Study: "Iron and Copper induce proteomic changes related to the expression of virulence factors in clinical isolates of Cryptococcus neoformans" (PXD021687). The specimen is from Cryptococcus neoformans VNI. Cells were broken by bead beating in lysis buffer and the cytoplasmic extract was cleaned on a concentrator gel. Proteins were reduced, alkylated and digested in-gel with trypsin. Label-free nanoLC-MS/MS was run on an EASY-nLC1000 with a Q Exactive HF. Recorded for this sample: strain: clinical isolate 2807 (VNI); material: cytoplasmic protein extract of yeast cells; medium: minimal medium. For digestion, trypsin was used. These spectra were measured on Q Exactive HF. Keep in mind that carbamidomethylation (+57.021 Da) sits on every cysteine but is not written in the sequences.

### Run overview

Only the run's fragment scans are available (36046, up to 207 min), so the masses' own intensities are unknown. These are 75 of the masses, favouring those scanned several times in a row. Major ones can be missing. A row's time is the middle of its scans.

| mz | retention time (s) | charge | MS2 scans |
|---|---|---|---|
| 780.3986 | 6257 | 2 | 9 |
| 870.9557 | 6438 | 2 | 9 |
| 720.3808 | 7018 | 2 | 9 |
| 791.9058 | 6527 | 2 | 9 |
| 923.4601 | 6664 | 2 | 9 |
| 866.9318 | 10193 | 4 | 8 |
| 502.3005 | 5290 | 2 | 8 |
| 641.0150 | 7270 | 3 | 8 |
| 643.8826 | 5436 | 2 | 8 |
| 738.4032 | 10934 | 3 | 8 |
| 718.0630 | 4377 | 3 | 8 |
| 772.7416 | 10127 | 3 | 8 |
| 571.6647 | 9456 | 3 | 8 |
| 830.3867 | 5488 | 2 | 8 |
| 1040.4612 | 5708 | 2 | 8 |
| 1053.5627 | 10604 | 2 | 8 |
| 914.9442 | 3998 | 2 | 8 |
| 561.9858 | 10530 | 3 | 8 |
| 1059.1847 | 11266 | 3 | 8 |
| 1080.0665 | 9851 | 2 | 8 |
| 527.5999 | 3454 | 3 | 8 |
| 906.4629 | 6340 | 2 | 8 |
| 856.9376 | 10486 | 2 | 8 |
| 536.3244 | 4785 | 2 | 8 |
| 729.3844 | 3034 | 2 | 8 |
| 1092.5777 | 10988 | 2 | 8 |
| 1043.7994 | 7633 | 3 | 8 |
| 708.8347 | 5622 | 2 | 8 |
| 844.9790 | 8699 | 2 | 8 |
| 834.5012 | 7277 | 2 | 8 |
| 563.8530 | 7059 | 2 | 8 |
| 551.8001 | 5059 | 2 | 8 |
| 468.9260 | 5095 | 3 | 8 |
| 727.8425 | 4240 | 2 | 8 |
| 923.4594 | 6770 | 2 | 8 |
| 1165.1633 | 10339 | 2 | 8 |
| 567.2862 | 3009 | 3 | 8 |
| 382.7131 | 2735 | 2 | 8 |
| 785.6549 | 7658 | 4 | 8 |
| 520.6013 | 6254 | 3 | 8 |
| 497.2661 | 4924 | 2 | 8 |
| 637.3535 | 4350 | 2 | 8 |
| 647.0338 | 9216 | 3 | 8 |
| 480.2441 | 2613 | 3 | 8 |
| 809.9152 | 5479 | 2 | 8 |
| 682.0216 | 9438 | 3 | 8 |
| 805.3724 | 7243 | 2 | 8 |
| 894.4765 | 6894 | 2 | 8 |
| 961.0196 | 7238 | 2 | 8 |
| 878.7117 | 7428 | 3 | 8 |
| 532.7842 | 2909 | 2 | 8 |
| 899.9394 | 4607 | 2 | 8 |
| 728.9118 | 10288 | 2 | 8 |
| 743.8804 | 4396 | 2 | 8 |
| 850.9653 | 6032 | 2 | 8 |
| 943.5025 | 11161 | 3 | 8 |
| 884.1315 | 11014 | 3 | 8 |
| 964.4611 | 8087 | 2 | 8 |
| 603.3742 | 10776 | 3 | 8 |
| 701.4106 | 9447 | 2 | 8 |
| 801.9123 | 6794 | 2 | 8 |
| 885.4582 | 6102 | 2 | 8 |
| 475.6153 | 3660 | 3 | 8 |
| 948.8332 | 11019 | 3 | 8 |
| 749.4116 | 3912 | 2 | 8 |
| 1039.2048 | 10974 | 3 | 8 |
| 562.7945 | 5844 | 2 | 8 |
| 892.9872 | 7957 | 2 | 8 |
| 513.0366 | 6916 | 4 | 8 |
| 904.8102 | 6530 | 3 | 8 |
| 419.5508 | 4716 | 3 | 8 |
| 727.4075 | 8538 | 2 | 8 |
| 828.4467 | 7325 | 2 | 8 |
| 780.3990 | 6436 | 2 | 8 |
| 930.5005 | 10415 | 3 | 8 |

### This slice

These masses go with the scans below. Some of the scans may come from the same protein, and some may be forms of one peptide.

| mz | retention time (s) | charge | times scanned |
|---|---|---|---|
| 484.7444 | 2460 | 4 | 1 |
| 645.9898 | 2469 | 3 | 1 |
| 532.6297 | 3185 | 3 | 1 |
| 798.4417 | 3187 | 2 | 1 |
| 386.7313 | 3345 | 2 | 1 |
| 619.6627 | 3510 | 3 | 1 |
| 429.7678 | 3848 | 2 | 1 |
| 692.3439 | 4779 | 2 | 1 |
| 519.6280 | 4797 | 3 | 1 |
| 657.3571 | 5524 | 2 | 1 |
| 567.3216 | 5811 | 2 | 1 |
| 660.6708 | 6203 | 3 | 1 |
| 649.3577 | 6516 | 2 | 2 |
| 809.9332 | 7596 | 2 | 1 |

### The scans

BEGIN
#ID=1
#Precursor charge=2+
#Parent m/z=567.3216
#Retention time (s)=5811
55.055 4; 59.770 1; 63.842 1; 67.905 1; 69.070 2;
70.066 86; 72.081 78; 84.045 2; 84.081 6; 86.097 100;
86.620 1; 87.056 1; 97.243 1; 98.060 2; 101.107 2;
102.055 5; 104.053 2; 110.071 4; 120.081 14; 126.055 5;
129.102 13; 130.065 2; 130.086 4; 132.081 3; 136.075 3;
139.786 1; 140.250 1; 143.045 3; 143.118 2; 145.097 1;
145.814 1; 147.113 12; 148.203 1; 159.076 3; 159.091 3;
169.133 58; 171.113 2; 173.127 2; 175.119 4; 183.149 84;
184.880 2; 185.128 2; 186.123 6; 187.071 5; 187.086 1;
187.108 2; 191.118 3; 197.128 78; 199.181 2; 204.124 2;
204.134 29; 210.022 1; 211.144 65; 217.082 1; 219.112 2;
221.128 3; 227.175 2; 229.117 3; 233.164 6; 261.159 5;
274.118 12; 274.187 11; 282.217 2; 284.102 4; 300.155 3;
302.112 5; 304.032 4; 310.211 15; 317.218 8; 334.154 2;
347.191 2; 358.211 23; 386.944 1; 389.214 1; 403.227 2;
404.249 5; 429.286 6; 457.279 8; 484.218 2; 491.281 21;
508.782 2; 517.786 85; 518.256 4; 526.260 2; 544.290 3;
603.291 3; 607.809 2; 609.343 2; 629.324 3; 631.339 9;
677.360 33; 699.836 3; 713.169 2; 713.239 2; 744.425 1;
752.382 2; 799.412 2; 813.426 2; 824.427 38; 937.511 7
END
Matched peaks: [(147.113, "y1 +K"), (204.134, "y2 +G"), (317.218, "y3 +I"), (404.249, "y4 +S"), (491.281, "y5 +S"), (677.360, "y6 +W"), (824.427, "y7 +F"), (937.511, "y8 +I"), (517.786, "y9²⁺ +P"), (197.128, "b2 +VP"), (310.211, "b3 +I"), (457.279, "b4 +F"), (129.102, "y1-H2O"), (130.086, "y1-NH3"), (186.123, "y2-H2O"), (187.108, "y2-NH3"), (508.782, "y9-H2O²⁺"), (799.412, "b7-H2O"), (169.133, "a2"), (282.217, "a3"), (429.286, "a4"), (143.118, "internal-IG-CO"), (171.113, "internal-IG"), (183.149, "internal-PI-CO"), (211.144, "internal-PI"), (233.164, "internal-IF-CO"), (261.159, "internal-IF"), (274.118, "internal-WS"), (334.154, "internal-FW"), (358.211, "internal-PIF"), (544.290, "internal-PIFW"), (70.066, "immonium P"), (72.081, "immonium V"), (84.081, "immonium K-NH3"), (86.097, "immonium L/I"), (101.107, "immonium K"), (120.081, "immonium F"), (159.091, "immonium W")]
Interpretation: VPIFWSSIGK
Est. probability: 99%
Source protein: Flavoprotein (CNAG_01846, J9VXB8)
Looks chimeric with: LLGQQESEAILDEVR (3+), giving y1 175.119, b2 227.175, y2 274.187, y3 403.227, y4 518.256, y5 631.339, y6 744.425

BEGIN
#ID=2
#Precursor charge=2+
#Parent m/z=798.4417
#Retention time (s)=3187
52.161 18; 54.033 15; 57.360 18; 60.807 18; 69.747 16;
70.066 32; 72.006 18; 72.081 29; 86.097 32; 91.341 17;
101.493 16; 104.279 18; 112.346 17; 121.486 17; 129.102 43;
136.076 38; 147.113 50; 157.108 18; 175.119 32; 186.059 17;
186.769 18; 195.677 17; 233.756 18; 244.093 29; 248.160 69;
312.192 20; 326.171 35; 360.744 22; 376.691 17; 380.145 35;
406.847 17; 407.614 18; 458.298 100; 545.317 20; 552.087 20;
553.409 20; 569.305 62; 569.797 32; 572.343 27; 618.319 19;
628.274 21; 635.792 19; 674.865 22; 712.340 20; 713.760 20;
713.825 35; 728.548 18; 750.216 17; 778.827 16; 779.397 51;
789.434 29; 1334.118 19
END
Matched peaks: [(147.113, "y1 +K"), (248.160, "y2 +T"), (458.298, "y4 +PL"), (572.343, "y5 +N"), (569.305, "b5"), (569.797, "b11²⁺"), (618.319, "b12²⁺ +P"), (674.865, "b13²⁺ +L"), (129.102, "y1-H2O"), (789.434, "precursor-H2O²⁺"), (312.192, "internal-PLT"), (70.066, "immonium P"), (72.081, "immonium V"), (86.097, "immonium L/I")]
Interpretation: RPLSDTPSAVNPLTK
Est. probability: 90%
Source protein: Endoplasmic reticulum protein (CNAG_02473, J9VLK3)

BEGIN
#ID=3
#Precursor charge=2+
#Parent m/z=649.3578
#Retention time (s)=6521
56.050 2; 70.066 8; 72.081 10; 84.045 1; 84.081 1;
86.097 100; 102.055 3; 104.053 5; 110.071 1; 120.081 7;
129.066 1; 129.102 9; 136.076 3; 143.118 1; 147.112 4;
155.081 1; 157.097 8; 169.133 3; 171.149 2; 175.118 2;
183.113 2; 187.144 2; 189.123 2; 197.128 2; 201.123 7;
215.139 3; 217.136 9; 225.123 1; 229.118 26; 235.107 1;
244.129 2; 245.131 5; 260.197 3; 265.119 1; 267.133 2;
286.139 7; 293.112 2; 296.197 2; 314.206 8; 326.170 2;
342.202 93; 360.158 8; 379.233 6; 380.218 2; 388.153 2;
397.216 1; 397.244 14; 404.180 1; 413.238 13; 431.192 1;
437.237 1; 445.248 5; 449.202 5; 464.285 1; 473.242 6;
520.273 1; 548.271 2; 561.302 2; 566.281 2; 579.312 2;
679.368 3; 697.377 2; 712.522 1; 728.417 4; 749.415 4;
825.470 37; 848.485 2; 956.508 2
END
Matched peaks: [(147.112, "y1 +K"), (260.197, "y2 +I"), (728.417, "y6"), (825.470, "y7 +P"), (413.238, "y7²⁺"), (956.508, "y8 +M"), (229.118, "b2 +LD"), (342.202, "b3 +L"), (473.242, "b4 +M"), (129.102, "y1-H2O"), (201.123, "a2"), (314.206, "a3"), (445.248, "a4"), (217.136, "internal-LM-CO"), (245.131, "internal-LM"), (360.158, "internal-DLM"), (437.237, "internal-PPLE"), (566.281, "internal-PPLEE"), (679.368, "internal-PPLEEI"), (70.066, "immonium P"), (84.045, "immonium E-H2O"), (84.081, "immonium K-NH3"), (86.097, "immonium L/I"), (102.055, "immonium E"), (104.053, "immonium M")]
Interpretation: LDLMPPLEEIK
Est. probability: 99%
Source protein: Flavoprotein (CNAG_01846, J9VXB8)

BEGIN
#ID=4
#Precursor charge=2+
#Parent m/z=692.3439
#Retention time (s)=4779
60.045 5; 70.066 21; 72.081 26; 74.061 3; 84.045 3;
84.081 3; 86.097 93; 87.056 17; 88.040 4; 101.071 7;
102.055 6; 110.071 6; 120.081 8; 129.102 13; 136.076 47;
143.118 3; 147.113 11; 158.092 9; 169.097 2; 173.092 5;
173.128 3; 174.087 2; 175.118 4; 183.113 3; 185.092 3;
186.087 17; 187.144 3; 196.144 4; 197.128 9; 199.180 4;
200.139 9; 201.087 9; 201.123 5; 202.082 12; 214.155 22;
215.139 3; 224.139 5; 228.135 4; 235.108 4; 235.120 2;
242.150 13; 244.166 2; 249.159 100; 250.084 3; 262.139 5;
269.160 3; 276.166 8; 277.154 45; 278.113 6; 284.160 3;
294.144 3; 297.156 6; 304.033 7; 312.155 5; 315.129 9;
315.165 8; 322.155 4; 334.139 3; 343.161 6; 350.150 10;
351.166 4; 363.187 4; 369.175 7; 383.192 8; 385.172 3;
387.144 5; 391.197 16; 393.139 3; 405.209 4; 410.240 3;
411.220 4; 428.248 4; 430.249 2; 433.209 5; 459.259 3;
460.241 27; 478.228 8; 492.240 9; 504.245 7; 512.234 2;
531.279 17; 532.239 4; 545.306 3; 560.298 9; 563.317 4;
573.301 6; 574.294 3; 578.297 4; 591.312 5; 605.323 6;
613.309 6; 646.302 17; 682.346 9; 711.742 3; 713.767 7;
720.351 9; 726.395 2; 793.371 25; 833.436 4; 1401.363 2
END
Matched peaks: [(147.113, "y1 +K"), (262.139, "y2 +D"), (363.187, "y3 +T"), (460.241, "y4 +P"), (531.279, "y5 +A"), (646.302, "y6 +D"), (793.371, "y7 +F"), (277.154, "b2 +LY"), (391.197, "b3 +N"), (478.228, "b4 +S"), (591.312, "b5 +L"), (129.102, "y1-H2O"), (573.301, "b5-H2O"), (249.159, "a2"), (563.317, "a5"), (169.097, "internal-AP"), (173.128, "internal-SL-CO"), (174.087, "internal-NS-CO"), (183.113, "internal-SL-H2O"), (201.123, "internal-SL"), (202.082, "internal-NS"), (278.113, "internal-YN"), (297.156, "internal-NSL-H2O"), (315.165, "internal-NSL"), (334.139, "internal-FDA"), (385.172, "internal-DAPT"), (60.045, "immonium S"), (70.066, "immonium P"), (74.061, "immonium T"), (84.081, "immonium K-NH3"), (86.097, "immonium L/I"), (87.056, "immonium N"), (88.040, "immonium D"), (120.081, "immonium F"), (136.076, "immonium Y")]
Interpretation: LYNSLFDAPTDK
Est. probability: 99%
Source protein: Endoplasmic reticulum protein (CNAG_02473, J9VLK3)

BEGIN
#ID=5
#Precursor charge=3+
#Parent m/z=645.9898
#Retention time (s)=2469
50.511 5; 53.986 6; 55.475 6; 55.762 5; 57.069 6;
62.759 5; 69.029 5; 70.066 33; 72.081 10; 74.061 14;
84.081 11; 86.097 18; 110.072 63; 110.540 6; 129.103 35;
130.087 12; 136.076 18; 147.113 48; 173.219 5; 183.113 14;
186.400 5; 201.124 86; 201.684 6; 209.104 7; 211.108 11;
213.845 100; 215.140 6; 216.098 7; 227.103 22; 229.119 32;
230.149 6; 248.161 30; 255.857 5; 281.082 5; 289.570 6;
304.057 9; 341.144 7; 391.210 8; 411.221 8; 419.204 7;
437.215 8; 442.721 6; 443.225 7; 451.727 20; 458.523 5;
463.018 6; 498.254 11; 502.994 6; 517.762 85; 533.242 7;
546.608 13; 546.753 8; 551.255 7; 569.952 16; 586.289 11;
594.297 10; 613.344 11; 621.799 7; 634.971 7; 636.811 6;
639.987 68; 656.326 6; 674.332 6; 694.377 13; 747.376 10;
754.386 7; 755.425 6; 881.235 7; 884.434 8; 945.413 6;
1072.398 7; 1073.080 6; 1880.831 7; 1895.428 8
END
Matched peaks: [(147.113, "y1 +K"), (74.061, "y1²⁺"), (248.161, "y2 +T"), (411.221, "y3 +Y"), (498.254, "y4 +S"), (694.377, "y6 +PV"), (517.762, "y9²⁺ +PEN"), (586.289, "y10²⁺ +H"), (636.811, "y11²⁺ +T"), (569.952, "y15³⁺"), (229.119, "b2 +EV"), (437.215, "b4 +AH"), (551.255, "b5 +N"), (451.727, "b8²⁺ +ITH"), (621.799, "b11²⁺ +PEN"), (129.103, "y1-H2O"), (130.087, "y1-NH3"), (230.149, "y2-H2O"), (211.108, "b2-H2O"), (419.204, "b4-H2O"), (533.242, "b5-H2O"), (747.376, "b7-H2O"), (884.434, "b8-H2O"), (442.721, "b8-H2O²⁺"), (201.124, "a2"), (639.987, "precursor-H2O³⁺"), (209.104, "internal-AH"), (215.140, "internal-IT"), (227.103, "internal-PE"), (341.144, "internal-PEN"), (70.066, "immonium P"), (72.081, "immonium V"), (84.081, "immonium K-NH3"), (86.097, "immonium L/I"), (110.072, "immonium H"), (136.076, "immonium Y")]
Interpretation: EVAHNITHPENPVSYTK
Est. probability: 99%
Source protein: Flavoprotein (CNAG_01846, J9VXB8)

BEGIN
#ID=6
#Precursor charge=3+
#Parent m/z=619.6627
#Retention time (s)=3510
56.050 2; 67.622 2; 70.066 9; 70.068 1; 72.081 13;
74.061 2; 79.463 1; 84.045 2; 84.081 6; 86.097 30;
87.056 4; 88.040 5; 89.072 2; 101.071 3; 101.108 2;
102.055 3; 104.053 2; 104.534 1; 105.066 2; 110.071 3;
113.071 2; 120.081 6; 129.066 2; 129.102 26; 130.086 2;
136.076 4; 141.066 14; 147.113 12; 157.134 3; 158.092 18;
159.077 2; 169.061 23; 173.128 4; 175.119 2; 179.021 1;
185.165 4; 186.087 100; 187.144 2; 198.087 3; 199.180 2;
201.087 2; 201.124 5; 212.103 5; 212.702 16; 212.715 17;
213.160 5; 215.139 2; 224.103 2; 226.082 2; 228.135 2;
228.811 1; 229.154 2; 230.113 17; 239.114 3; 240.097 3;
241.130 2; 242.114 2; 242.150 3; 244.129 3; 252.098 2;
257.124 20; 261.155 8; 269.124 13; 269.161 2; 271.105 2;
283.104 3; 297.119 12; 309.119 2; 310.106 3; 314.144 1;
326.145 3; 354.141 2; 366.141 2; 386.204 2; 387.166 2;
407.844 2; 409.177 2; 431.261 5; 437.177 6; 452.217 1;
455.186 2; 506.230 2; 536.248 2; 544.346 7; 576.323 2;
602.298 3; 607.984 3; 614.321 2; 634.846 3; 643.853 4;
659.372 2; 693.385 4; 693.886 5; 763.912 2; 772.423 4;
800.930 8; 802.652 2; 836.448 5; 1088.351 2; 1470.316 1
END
Matched peaks: [(147.113, "y1 +K"), (74.061, "y1²⁺"), (261.155, "y2 +N"), (431.261, "y4 +GL"), (544.346, "y5 +L"), (659.372, "y6 +D"), (643.853, "y11²⁺"), (693.385, "y12²⁺ +V"), (772.423, "y14²⁺ +GT"), (800.930, "y15²⁺ +G"), (836.448, "y16²⁺ +A"), (186.087, "b2 +AN"), (257.124, "b3 +A"), (314.144, "b4 +G"), (129.102, "y1-H2O"), (130.086, "y1-NH3"), (244.129, "y2-NH3"), (634.846, "y11-H2O²⁺"), (763.912, "y14-NH3²⁺"), (169.061, "b2-NH3"), (239.114, "b3-H2O"), (240.097, "b3-NH3"), (297.119, "b4-NH3"), (354.141, "b5-NH3"), (455.186, "b6-NH3"), (158.092, "a2"), (129.066, "internal-AG"), (141.066, "internal-GT-H2O"), (159.077, "internal-GT"), (173.128, "internal-TV-CO"), (201.124, "internal-TV"), (228.135, "internal-LN"), (386.204, "internal-QEK"), (72.081, "immonium V"), (84.045, "immonium E-H2O"), (84.081, "immonium K-NH3"), (86.097, "immonium L/I"), (87.056, "immonium N"), (88.040, "immonium D"), (101.071, "immonium Q"), (101.108, "immonium K"), (102.055, "immonium E"), (693.886, "y12²⁺ M+1")]
Interpretation: ANAGGTVEQEKLDLGLNK
Est. probability: 99%
Source protein: Endoplasmic reticulum protein (CNAG_02473, J9VLK3)

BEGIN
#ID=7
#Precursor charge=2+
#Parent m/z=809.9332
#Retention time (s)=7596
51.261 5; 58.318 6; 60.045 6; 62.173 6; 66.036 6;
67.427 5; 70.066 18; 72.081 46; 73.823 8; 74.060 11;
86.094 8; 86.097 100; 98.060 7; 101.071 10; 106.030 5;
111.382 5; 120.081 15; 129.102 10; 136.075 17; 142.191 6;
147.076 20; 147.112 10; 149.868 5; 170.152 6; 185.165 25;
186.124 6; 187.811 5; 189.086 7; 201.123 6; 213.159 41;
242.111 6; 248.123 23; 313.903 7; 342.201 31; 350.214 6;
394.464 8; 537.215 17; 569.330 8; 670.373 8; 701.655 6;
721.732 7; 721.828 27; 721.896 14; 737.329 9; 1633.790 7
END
Matched peaks: none
Interpretation: no peptide assigned

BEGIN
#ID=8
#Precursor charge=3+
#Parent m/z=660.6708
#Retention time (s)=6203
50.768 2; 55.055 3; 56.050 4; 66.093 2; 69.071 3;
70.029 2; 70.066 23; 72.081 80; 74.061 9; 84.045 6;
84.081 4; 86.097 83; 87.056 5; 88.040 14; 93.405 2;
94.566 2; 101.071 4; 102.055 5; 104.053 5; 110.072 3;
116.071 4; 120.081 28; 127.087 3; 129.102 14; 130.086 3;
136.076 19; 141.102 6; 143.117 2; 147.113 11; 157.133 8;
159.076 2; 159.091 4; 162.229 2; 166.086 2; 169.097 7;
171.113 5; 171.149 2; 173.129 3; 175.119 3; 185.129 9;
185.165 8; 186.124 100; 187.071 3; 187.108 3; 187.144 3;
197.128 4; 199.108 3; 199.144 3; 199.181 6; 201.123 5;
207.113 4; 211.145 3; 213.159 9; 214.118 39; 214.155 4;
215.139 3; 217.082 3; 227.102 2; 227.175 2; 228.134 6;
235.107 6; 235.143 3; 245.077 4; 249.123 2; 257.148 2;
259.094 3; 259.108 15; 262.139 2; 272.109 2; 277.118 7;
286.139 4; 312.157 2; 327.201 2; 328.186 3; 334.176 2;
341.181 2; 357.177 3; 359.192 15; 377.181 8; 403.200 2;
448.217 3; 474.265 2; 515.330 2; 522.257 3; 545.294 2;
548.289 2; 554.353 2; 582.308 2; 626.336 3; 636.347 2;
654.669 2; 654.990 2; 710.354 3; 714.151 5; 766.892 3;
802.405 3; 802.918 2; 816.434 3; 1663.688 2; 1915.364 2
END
Matched peaks: [(147.113, "y1 +K"), (74.061, "y1²⁺"), (262.139, "y2 +D"), (359.192, "y3 +P"), (522.257, "y4 +Y"), (710.354, "y12²⁺"), (766.892, "y13²⁺ +I"), (802.405, "y14²⁺ +A"), (214.118, "b2 +NV"), (377.181, "b3 +Y"), (448.217, "b4 +A"), (129.102, "y1-H2O"), (130.086, "y1-NH3"), (341.181, "y3-H2O"), (87.056, "a1"), (186.124, "a2"), (654.669, "precursor-H2O³⁺"), (654.990, "precursor-NH3³⁺"), (143.117, "internal-IG-CO"), (157.133, "internal-AI-CO"), (171.113, "internal-IG"), (185.129, "internal-AI"), (207.113, "internal-YA-CO"), (235.107, "internal-YA"), (286.139, "internal-IGD"), (334.176, "internal-VYA"), (357.177, "internal-AIGD"), (70.066, "immonium P"), (72.081, "immonium V"), (84.045, "immonium Q-NH3"), (84.081, "immonium K-NH3"), (86.097, "immonium L/I"), (88.040, "immonium D"), (101.071, "immonium Q"), (110.072, "immonium H"), (136.076, "immonium Y")]
Interpretation: NVYAIGDIAHYIQYPDK
Est. probability: 90%
Source protein: Flavoprotein (CNAG_01846, J9VXB8)

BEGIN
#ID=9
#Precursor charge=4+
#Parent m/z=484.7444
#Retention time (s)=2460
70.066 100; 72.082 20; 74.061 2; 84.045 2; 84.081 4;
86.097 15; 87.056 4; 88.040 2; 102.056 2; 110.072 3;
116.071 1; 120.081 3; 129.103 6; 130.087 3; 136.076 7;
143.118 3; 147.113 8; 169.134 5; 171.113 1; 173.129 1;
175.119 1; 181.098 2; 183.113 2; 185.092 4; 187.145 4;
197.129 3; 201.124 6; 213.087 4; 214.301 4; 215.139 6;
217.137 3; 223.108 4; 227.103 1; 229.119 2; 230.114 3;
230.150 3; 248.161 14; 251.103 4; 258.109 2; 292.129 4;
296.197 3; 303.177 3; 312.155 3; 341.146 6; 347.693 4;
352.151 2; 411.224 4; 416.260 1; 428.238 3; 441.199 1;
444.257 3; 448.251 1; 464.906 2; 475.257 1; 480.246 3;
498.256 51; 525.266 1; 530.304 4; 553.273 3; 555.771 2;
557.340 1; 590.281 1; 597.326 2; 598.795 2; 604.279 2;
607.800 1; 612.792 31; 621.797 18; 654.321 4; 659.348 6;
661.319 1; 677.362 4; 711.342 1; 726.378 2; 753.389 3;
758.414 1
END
Same neutral mass as scan 5, at another charge and at about the same time. Shared peaks include that scan's b2, b11²⁺, y1, y1²⁺, y2, y3 and y4.
Matched peaks: [(147.113, "y1 +K"), (74.061, "y1²⁺"), (248.161, "y2 +T"), (411.224, "y3 +Y"), (498.256, "y4 +S"), (597.326, "y5 +V"), (347.693, "y6²⁺ +P"), (229.119, "b2 +EV"), (621.797, "b11²⁺"), (480.246, "b13³⁺ +PV"), (129.103, "y1-H2O"), (130.087, "y1-NH3"), (230.150, "y2-H2O"), (116.071, "y2-NH3²⁺"), (555.771, "b10-H2O²⁺"), (612.792, "b11-H2O²⁺"), (661.319, "b12-H2O²⁺"), (711.342, "b13-NH3²⁺"), (102.056, "a1"), (201.124, "a2"), (143.118, "internal-VA-CO"), (169.134, "internal-PV-CO"), (171.113, "internal-VA"), (187.145, "internal-IT-CO"), (197.129, "internal-PV"), (215.139, "internal-IT"), (223.108, "internal-SY-CO"), (227.103, "internal-PE"), (251.103, "internal-SY"), (341.146, "internal-PEN"), (352.151, "internal-SYT"), (70.066, "immonium P"), (72.082, "immonium V"), (84.045, "immonium E-H2O"), (84.081, "immonium K-NH3"), (86.097, "immonium L/I"), (87.056, "immonium N"), (110.072, "immonium H"), (136.076, "immonium Y")]
Interpretation: EVAHNITHPENPVSYTK
Est. probability: 90%
Source protein: Flavoprotein (CNAG_01846, J9VXB8)

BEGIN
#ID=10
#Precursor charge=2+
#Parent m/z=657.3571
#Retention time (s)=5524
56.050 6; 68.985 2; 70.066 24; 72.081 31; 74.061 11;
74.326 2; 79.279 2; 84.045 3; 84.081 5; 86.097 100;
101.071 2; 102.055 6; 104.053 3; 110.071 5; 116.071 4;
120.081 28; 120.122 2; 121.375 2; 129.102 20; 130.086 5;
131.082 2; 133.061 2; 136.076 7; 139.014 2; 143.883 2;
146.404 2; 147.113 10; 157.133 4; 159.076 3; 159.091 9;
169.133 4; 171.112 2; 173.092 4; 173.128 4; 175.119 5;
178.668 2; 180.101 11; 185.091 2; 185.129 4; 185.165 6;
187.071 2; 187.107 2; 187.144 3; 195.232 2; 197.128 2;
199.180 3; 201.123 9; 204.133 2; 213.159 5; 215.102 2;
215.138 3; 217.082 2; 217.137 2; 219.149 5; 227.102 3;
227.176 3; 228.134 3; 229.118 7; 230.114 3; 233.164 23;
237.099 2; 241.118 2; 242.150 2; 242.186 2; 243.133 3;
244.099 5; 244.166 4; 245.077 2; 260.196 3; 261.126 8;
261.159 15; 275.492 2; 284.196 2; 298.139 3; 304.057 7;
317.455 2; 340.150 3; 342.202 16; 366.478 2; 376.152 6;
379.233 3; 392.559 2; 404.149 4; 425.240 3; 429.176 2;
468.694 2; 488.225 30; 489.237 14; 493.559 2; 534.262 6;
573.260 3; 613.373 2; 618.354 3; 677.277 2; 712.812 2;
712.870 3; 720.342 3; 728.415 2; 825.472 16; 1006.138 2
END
Compared with scan 3, this peptide measures about 16.00 Da heavier. Recurring here: scan 3's b2, b3, y1, y2, y6 and y7. Shifted by that mass: scan 3's b4 to 489.237.
Matched peaks: [(147.113, "y1 +K"), (260.196, "y2 +I"), (728.415, "y6"), (825.472, "y7 +P"), (229.118, "b2 +LD"), (342.202, "b3 +L"), (489.237, "b4 +M(+15.99)"), (129.102, "y1-H2O"), (130.086, "y1-NH3"), (242.186, "y2-H2O"), (425.240, "b4-CH4SO"), (201.123, "a2"), (376.152, "internal-DLM(+15.99)"), (70.066, "immonium P"), (84.045, "immonium E-H2O"), (84.081, "immonium K-NH3"), (86.097, "immonium L/I"), (102.055, "immonium E"), (104.053, "immonium M")]
Interpretation: LDLM(+15.99)PPLEEIK
Est. probability: 98%
Source protein: Flavoprotein (CNAG_01846, J9VXB8)

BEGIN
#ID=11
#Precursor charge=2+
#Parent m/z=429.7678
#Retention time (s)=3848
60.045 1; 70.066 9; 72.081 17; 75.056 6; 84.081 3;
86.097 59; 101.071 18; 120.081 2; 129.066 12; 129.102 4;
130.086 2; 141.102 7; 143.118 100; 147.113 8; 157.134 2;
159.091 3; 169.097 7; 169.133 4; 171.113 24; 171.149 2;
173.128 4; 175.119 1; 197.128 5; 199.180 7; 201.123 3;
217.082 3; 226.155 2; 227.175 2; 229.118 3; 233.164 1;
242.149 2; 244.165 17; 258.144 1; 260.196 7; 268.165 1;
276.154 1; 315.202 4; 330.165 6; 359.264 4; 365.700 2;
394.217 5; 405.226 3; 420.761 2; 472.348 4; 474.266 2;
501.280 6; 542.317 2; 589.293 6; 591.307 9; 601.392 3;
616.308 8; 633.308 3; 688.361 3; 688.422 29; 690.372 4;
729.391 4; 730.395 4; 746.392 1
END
Matched peaks: [(147.113, "y1 +K"), (260.196, "y2 +L"), (359.264, "y3 +V"), (472.348, "y4 +I"), (601.392, "y5 +E"), (688.422, "y6 +S"), (171.113, "b2 +GI"), (258.144, "b3 +S"), (129.102, "y1-H2O"), (130.086, "y1-NH3"), (143.118, "a2"), (420.761, "precursor-H2O²⁺"), (173.128, "internal-IS-CO"), (201.123, "internal-IS"), (217.082, "internal-SE"), (330.165, "internal-ISE"), (60.045, "immonium S"), (72.081, "immonium V"), (84.081, "immonium K-NH3"), (86.097, "immonium L/I")]
Interpretation: GISEIVLK
Est. probability: 99%
Source protein: Endoplasmic reticulum protein (CNAG_02473, J9VLK3)

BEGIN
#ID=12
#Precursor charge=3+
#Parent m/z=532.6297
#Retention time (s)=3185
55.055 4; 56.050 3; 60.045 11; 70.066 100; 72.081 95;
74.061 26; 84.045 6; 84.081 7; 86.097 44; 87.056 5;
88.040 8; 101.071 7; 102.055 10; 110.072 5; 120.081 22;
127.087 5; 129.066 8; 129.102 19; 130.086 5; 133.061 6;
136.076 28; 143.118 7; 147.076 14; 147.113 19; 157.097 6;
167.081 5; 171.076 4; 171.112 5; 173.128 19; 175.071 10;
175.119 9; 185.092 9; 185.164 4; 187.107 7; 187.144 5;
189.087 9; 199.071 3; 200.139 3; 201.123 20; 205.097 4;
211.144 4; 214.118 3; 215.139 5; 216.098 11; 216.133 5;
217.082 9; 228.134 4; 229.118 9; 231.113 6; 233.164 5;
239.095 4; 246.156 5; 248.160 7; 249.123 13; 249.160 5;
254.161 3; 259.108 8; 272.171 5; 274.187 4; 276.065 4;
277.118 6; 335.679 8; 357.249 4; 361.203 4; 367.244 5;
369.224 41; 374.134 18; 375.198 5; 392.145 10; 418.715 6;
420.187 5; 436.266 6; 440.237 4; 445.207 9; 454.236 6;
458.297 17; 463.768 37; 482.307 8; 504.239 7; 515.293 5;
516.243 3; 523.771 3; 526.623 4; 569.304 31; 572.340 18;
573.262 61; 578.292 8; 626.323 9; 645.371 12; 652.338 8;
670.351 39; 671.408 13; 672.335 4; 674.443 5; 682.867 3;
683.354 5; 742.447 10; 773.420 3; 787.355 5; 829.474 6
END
Same neutral mass as scan 2, at another charge and at about the same time. Shared peaks include that scan's b5, y1, y2, y4 and y5.
Matched peaks: [(147.113, "y1 +K"), (74.061, "y1²⁺"), (248.160, "y2 +T"), (458.297, "y4 +PL"), (572.340, "y5 +N"), (671.408, "y6 +V"), (742.447, "y7 +A"), (829.474, "y8 +S"), (463.768, "y9²⁺ +P"), (254.161, "b2 +RP"), (367.244, "b3 +L"), (569.304, "b5 +SD"), (670.351, "b6 +T"), (335.679, "b6²⁺"), (129.102, "y1-H2O"), (130.086, "y1-NH3"), (175.119, "b3-H2O²⁺"), (436.266, "b4-H2O"), (652.338, "b6-H2O"), (375.198, "b7-H2O²⁺"), (418.715, "b8-H2O²⁺"), (454.236, "b9-H2O²⁺"), (526.623, "precursor-H2O³⁺"), (143.118, "internal-AV-CO"), (157.097, "internal-PS-CO"), (167.081, "internal-PS-H2O"), (171.112, "internal-AV"), (173.128, "internal-LS-CO"), (185.092, "internal-PS"), (187.144, "internal-LT-CO"), (189.087, "internal-DT-CO"), (199.071, "internal-DT-H2O"), (201.123, "internal-LS"), (211.144, "internal-PL"), (214.118, "internal-VN"), (215.139, "internal-LT"), (217.082, "internal-DT"), (60.045, "immonium S"), (70.066, "immonium P"), (72.081, "immonium V"), (84.081, "immonium K-NH3"), (86.097, "immonium L/I"), (87.056, "immonium N"), (88.040, "immonium D")]
Interpretation: RPLSDTPSAVNPLTK
Est. probability: 99%
Source protein: Endoplasmic reticulum protein (CNAG_02473, J9VLK3)

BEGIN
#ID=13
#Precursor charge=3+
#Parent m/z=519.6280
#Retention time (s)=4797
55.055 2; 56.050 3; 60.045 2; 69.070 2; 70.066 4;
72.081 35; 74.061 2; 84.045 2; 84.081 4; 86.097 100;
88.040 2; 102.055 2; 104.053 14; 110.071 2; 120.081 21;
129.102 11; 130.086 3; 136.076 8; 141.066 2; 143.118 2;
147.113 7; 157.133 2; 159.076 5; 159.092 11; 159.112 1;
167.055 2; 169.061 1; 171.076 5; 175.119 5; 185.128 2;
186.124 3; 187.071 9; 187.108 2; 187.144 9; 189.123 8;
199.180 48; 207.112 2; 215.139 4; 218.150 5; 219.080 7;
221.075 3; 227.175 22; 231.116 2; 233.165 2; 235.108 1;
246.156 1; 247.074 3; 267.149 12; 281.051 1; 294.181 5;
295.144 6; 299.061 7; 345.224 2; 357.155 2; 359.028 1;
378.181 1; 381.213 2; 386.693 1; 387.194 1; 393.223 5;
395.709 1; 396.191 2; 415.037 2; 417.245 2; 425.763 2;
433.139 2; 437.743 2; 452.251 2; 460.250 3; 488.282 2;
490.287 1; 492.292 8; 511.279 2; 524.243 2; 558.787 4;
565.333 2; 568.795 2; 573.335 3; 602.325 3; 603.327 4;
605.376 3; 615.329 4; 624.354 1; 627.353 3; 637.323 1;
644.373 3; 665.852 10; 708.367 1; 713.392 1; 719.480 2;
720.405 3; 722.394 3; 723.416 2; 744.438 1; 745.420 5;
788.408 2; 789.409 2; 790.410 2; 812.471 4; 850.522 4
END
Matched peaks: [(147.113, "y1 +K"), (74.061, "y1²⁺"), (218.150, "y2 +A"), (381.213, "y3 +Y"), (452.251, "y4 +A"), (565.333, "y5 +I"), (558.787, "y10²⁺"), (615.329, "y11²⁺ +I"), (665.852, "y12²⁺ +T"), (722.394, "y13²⁺ +L"), (227.175, "b2 +IL"), (129.102, "y1-H2O"), (130.086, "y1-NH3"), (713.392, "y13-H2O²⁺"), (199.180, "a2"), (157.133, "internal-IA-CO"), (185.128, "internal-IA"), (187.144, "internal-LT-CO"), (207.112, "internal-AY-CO"), (215.139, "internal-LT"), (235.108, "internal-AY"), (84.045, "immonium E-H2O"), (84.081, "immonium K-NH3"), (86.097, "immonium L/I"), (88.040, "immonium D"), (102.055, "immonium E"), (110.071, "immonium H"), (136.076, "immonium Y")]
Interpretation: ILTIGDHEIIAYAK
Est. probability: 99%
Source protein: Endoplasmic reticulum protein (CNAG_02473, J9VLK3)

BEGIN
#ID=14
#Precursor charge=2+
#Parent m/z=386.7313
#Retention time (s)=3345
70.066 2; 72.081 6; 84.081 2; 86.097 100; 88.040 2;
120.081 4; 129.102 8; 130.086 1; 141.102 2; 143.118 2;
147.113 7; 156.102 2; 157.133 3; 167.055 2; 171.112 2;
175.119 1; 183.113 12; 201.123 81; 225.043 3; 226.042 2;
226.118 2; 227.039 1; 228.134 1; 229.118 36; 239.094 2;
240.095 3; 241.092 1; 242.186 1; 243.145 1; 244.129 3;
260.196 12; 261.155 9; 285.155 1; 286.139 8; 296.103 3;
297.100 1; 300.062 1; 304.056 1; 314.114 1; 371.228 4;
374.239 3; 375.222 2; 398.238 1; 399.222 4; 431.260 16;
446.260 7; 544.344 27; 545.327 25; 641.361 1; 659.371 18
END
Against scan 6, this peptide measures about 1084.52 Da lighter. The peaks in common include scan 6's y1, y2, y4, y5 and y6.
Matched peaks: [(147.113, "y1 +K"), (261.155, "y2 +N"), (374.239, "y3 +L"), (431.260, "y4 +G"), (544.344, "y5 +L"), (659.371, "y6 +D"), (229.118, "b2 +LD"), (399.222, "b4 +LG"), (129.102, "y1-H2O"), (130.086, "y1-NH3"), (243.145, "y2-H2O"), (244.129, "y2-NH3"), (641.361, "y6-H2O"), (201.123, "a2"), (371.228, "a4"), (143.118, "internal-LG-CO"), (171.112, "internal-LG"), (228.134, "internal-LN"), (285.155, "internal-GLN"), (286.139, "internal-DLG"), (398.238, "internal-LGLN"), (84.081, "immonium K-NH3"), (86.097, "immonium L/I"), (88.040, "immonium D")]
Interpretation: LDLGLNK
Est. probability: 99%
Source protein: Endoplasmic reticulum protein (CNAG_02473, J9VLK3)

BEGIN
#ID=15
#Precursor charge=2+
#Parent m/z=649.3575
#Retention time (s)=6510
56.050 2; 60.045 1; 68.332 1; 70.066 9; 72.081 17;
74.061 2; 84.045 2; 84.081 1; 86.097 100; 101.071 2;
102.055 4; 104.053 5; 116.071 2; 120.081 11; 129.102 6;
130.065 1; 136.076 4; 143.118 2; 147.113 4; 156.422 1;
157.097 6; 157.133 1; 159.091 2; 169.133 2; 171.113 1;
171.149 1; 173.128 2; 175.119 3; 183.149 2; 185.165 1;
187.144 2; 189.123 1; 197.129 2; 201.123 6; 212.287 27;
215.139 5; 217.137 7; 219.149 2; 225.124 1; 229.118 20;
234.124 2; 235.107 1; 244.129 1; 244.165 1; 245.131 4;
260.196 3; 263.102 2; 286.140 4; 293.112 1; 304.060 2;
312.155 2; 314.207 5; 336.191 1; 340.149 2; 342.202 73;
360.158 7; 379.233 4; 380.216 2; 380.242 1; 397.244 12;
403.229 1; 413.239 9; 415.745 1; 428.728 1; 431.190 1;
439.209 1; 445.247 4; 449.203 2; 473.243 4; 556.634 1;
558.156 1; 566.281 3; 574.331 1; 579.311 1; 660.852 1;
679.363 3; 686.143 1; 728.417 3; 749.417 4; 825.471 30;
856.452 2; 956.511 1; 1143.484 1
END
Same precursor as scan 3 and at about the same time. The peaks in common include that scan's b3, b4, y1, y2, y6, y7, y7²⁺ and y8.
Matched peaks: [(147.113, "y1 +K"), (260.196, "y2 +I"), (728.417, "y6"), (825.471, "y7 +P"), (413.239, "y7²⁺"), (956.511, "y8 +M"), (229.118, "b2 +LD"), (342.202, "b3 +L"), (473.243, "b4 +M"), (129.102, "y1-H2O"), (201.123, "a2"), (314.207, "a3"), (445.247, "a4"), (217.137, "internal-LM-CO"), (245.131, "internal-LM"), (360.158, "internal-DLM"), (566.281, "internal-PPLEE"), (679.363, "internal-PPLEEI"), (70.066, "immonium P"), (84.045, "immonium E-H2O"), (84.081, "immonium K-NH3"), (86.097, "immonium L/I"), (102.055, "immonium E"), (104.053, "immonium M")]
Interpretation: LDLMPPLEEIK
Est. probability: 99%
Source protein: Flavoprotein (CNAG_01846, J9VXB8)

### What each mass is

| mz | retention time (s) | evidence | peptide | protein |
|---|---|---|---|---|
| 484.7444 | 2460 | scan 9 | EVAHNITHPENPVSYTK | Flavoprotein (J9VXB8) |
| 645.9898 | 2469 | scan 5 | EVAHNITHPENPVSYTK | Flavoprotein (J9VXB8) |
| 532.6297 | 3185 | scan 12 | RPLSDTPSAVNPLTK | Endoplasmic reticulum protein (J9VLK3) |
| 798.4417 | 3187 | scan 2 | RPLSDTPSAVNPLTK | Endoplasmic reticulum protein (J9VLK3) |
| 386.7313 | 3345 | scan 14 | LDLGLNK | Endoplasmic reticulum protein (J9VLK3) |
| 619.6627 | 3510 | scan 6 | ANAGGTVEQEKLDLGLNK | Endoplasmic reticulum protein (J9VLK3) |
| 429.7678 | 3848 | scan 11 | GISEIVLK | Endoplasmic reticulum protein (J9VLK3) |
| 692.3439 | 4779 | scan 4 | LYNSLFDAPTDK | Endoplasmic reticulum protein (J9VLK3) |
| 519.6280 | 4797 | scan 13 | ILTIGDHEIIAYAK | Endoplasmic reticulum protein (J9VLK3) |
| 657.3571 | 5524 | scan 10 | LDLM(+15.99)PPLEEIK | Flavoprotein (J9VXB8) |
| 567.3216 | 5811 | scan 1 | VPIFWSSIGK | Flavoprotein (J9VXB8) |
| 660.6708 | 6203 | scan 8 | NVYAIGDIAHYIQYPDK | Flavoprotein (J9VXB8) |
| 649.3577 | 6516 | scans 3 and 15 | LDLMPPLEEIK | Flavoprotein (J9VXB8) |
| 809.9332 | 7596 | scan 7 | not assigned | - |

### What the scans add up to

- Scans 1, 3, 5, 8, 9, 10 and 15: 4 peptides of Flavoprotein (CNAG_01846, J9VXB8). These scans cover residues 440-456, 473-499 and 555-565 of its 581 residues.
- Scans 2, 4, 6, 11, 12, 13 and 14: 6 peptides of Endoplasmic reticulum protein (CNAG_02473, J9VLK3). These scans cover residues 39-53, 58-69, 88-105, 171-178 and 217-230 of its 241 residues.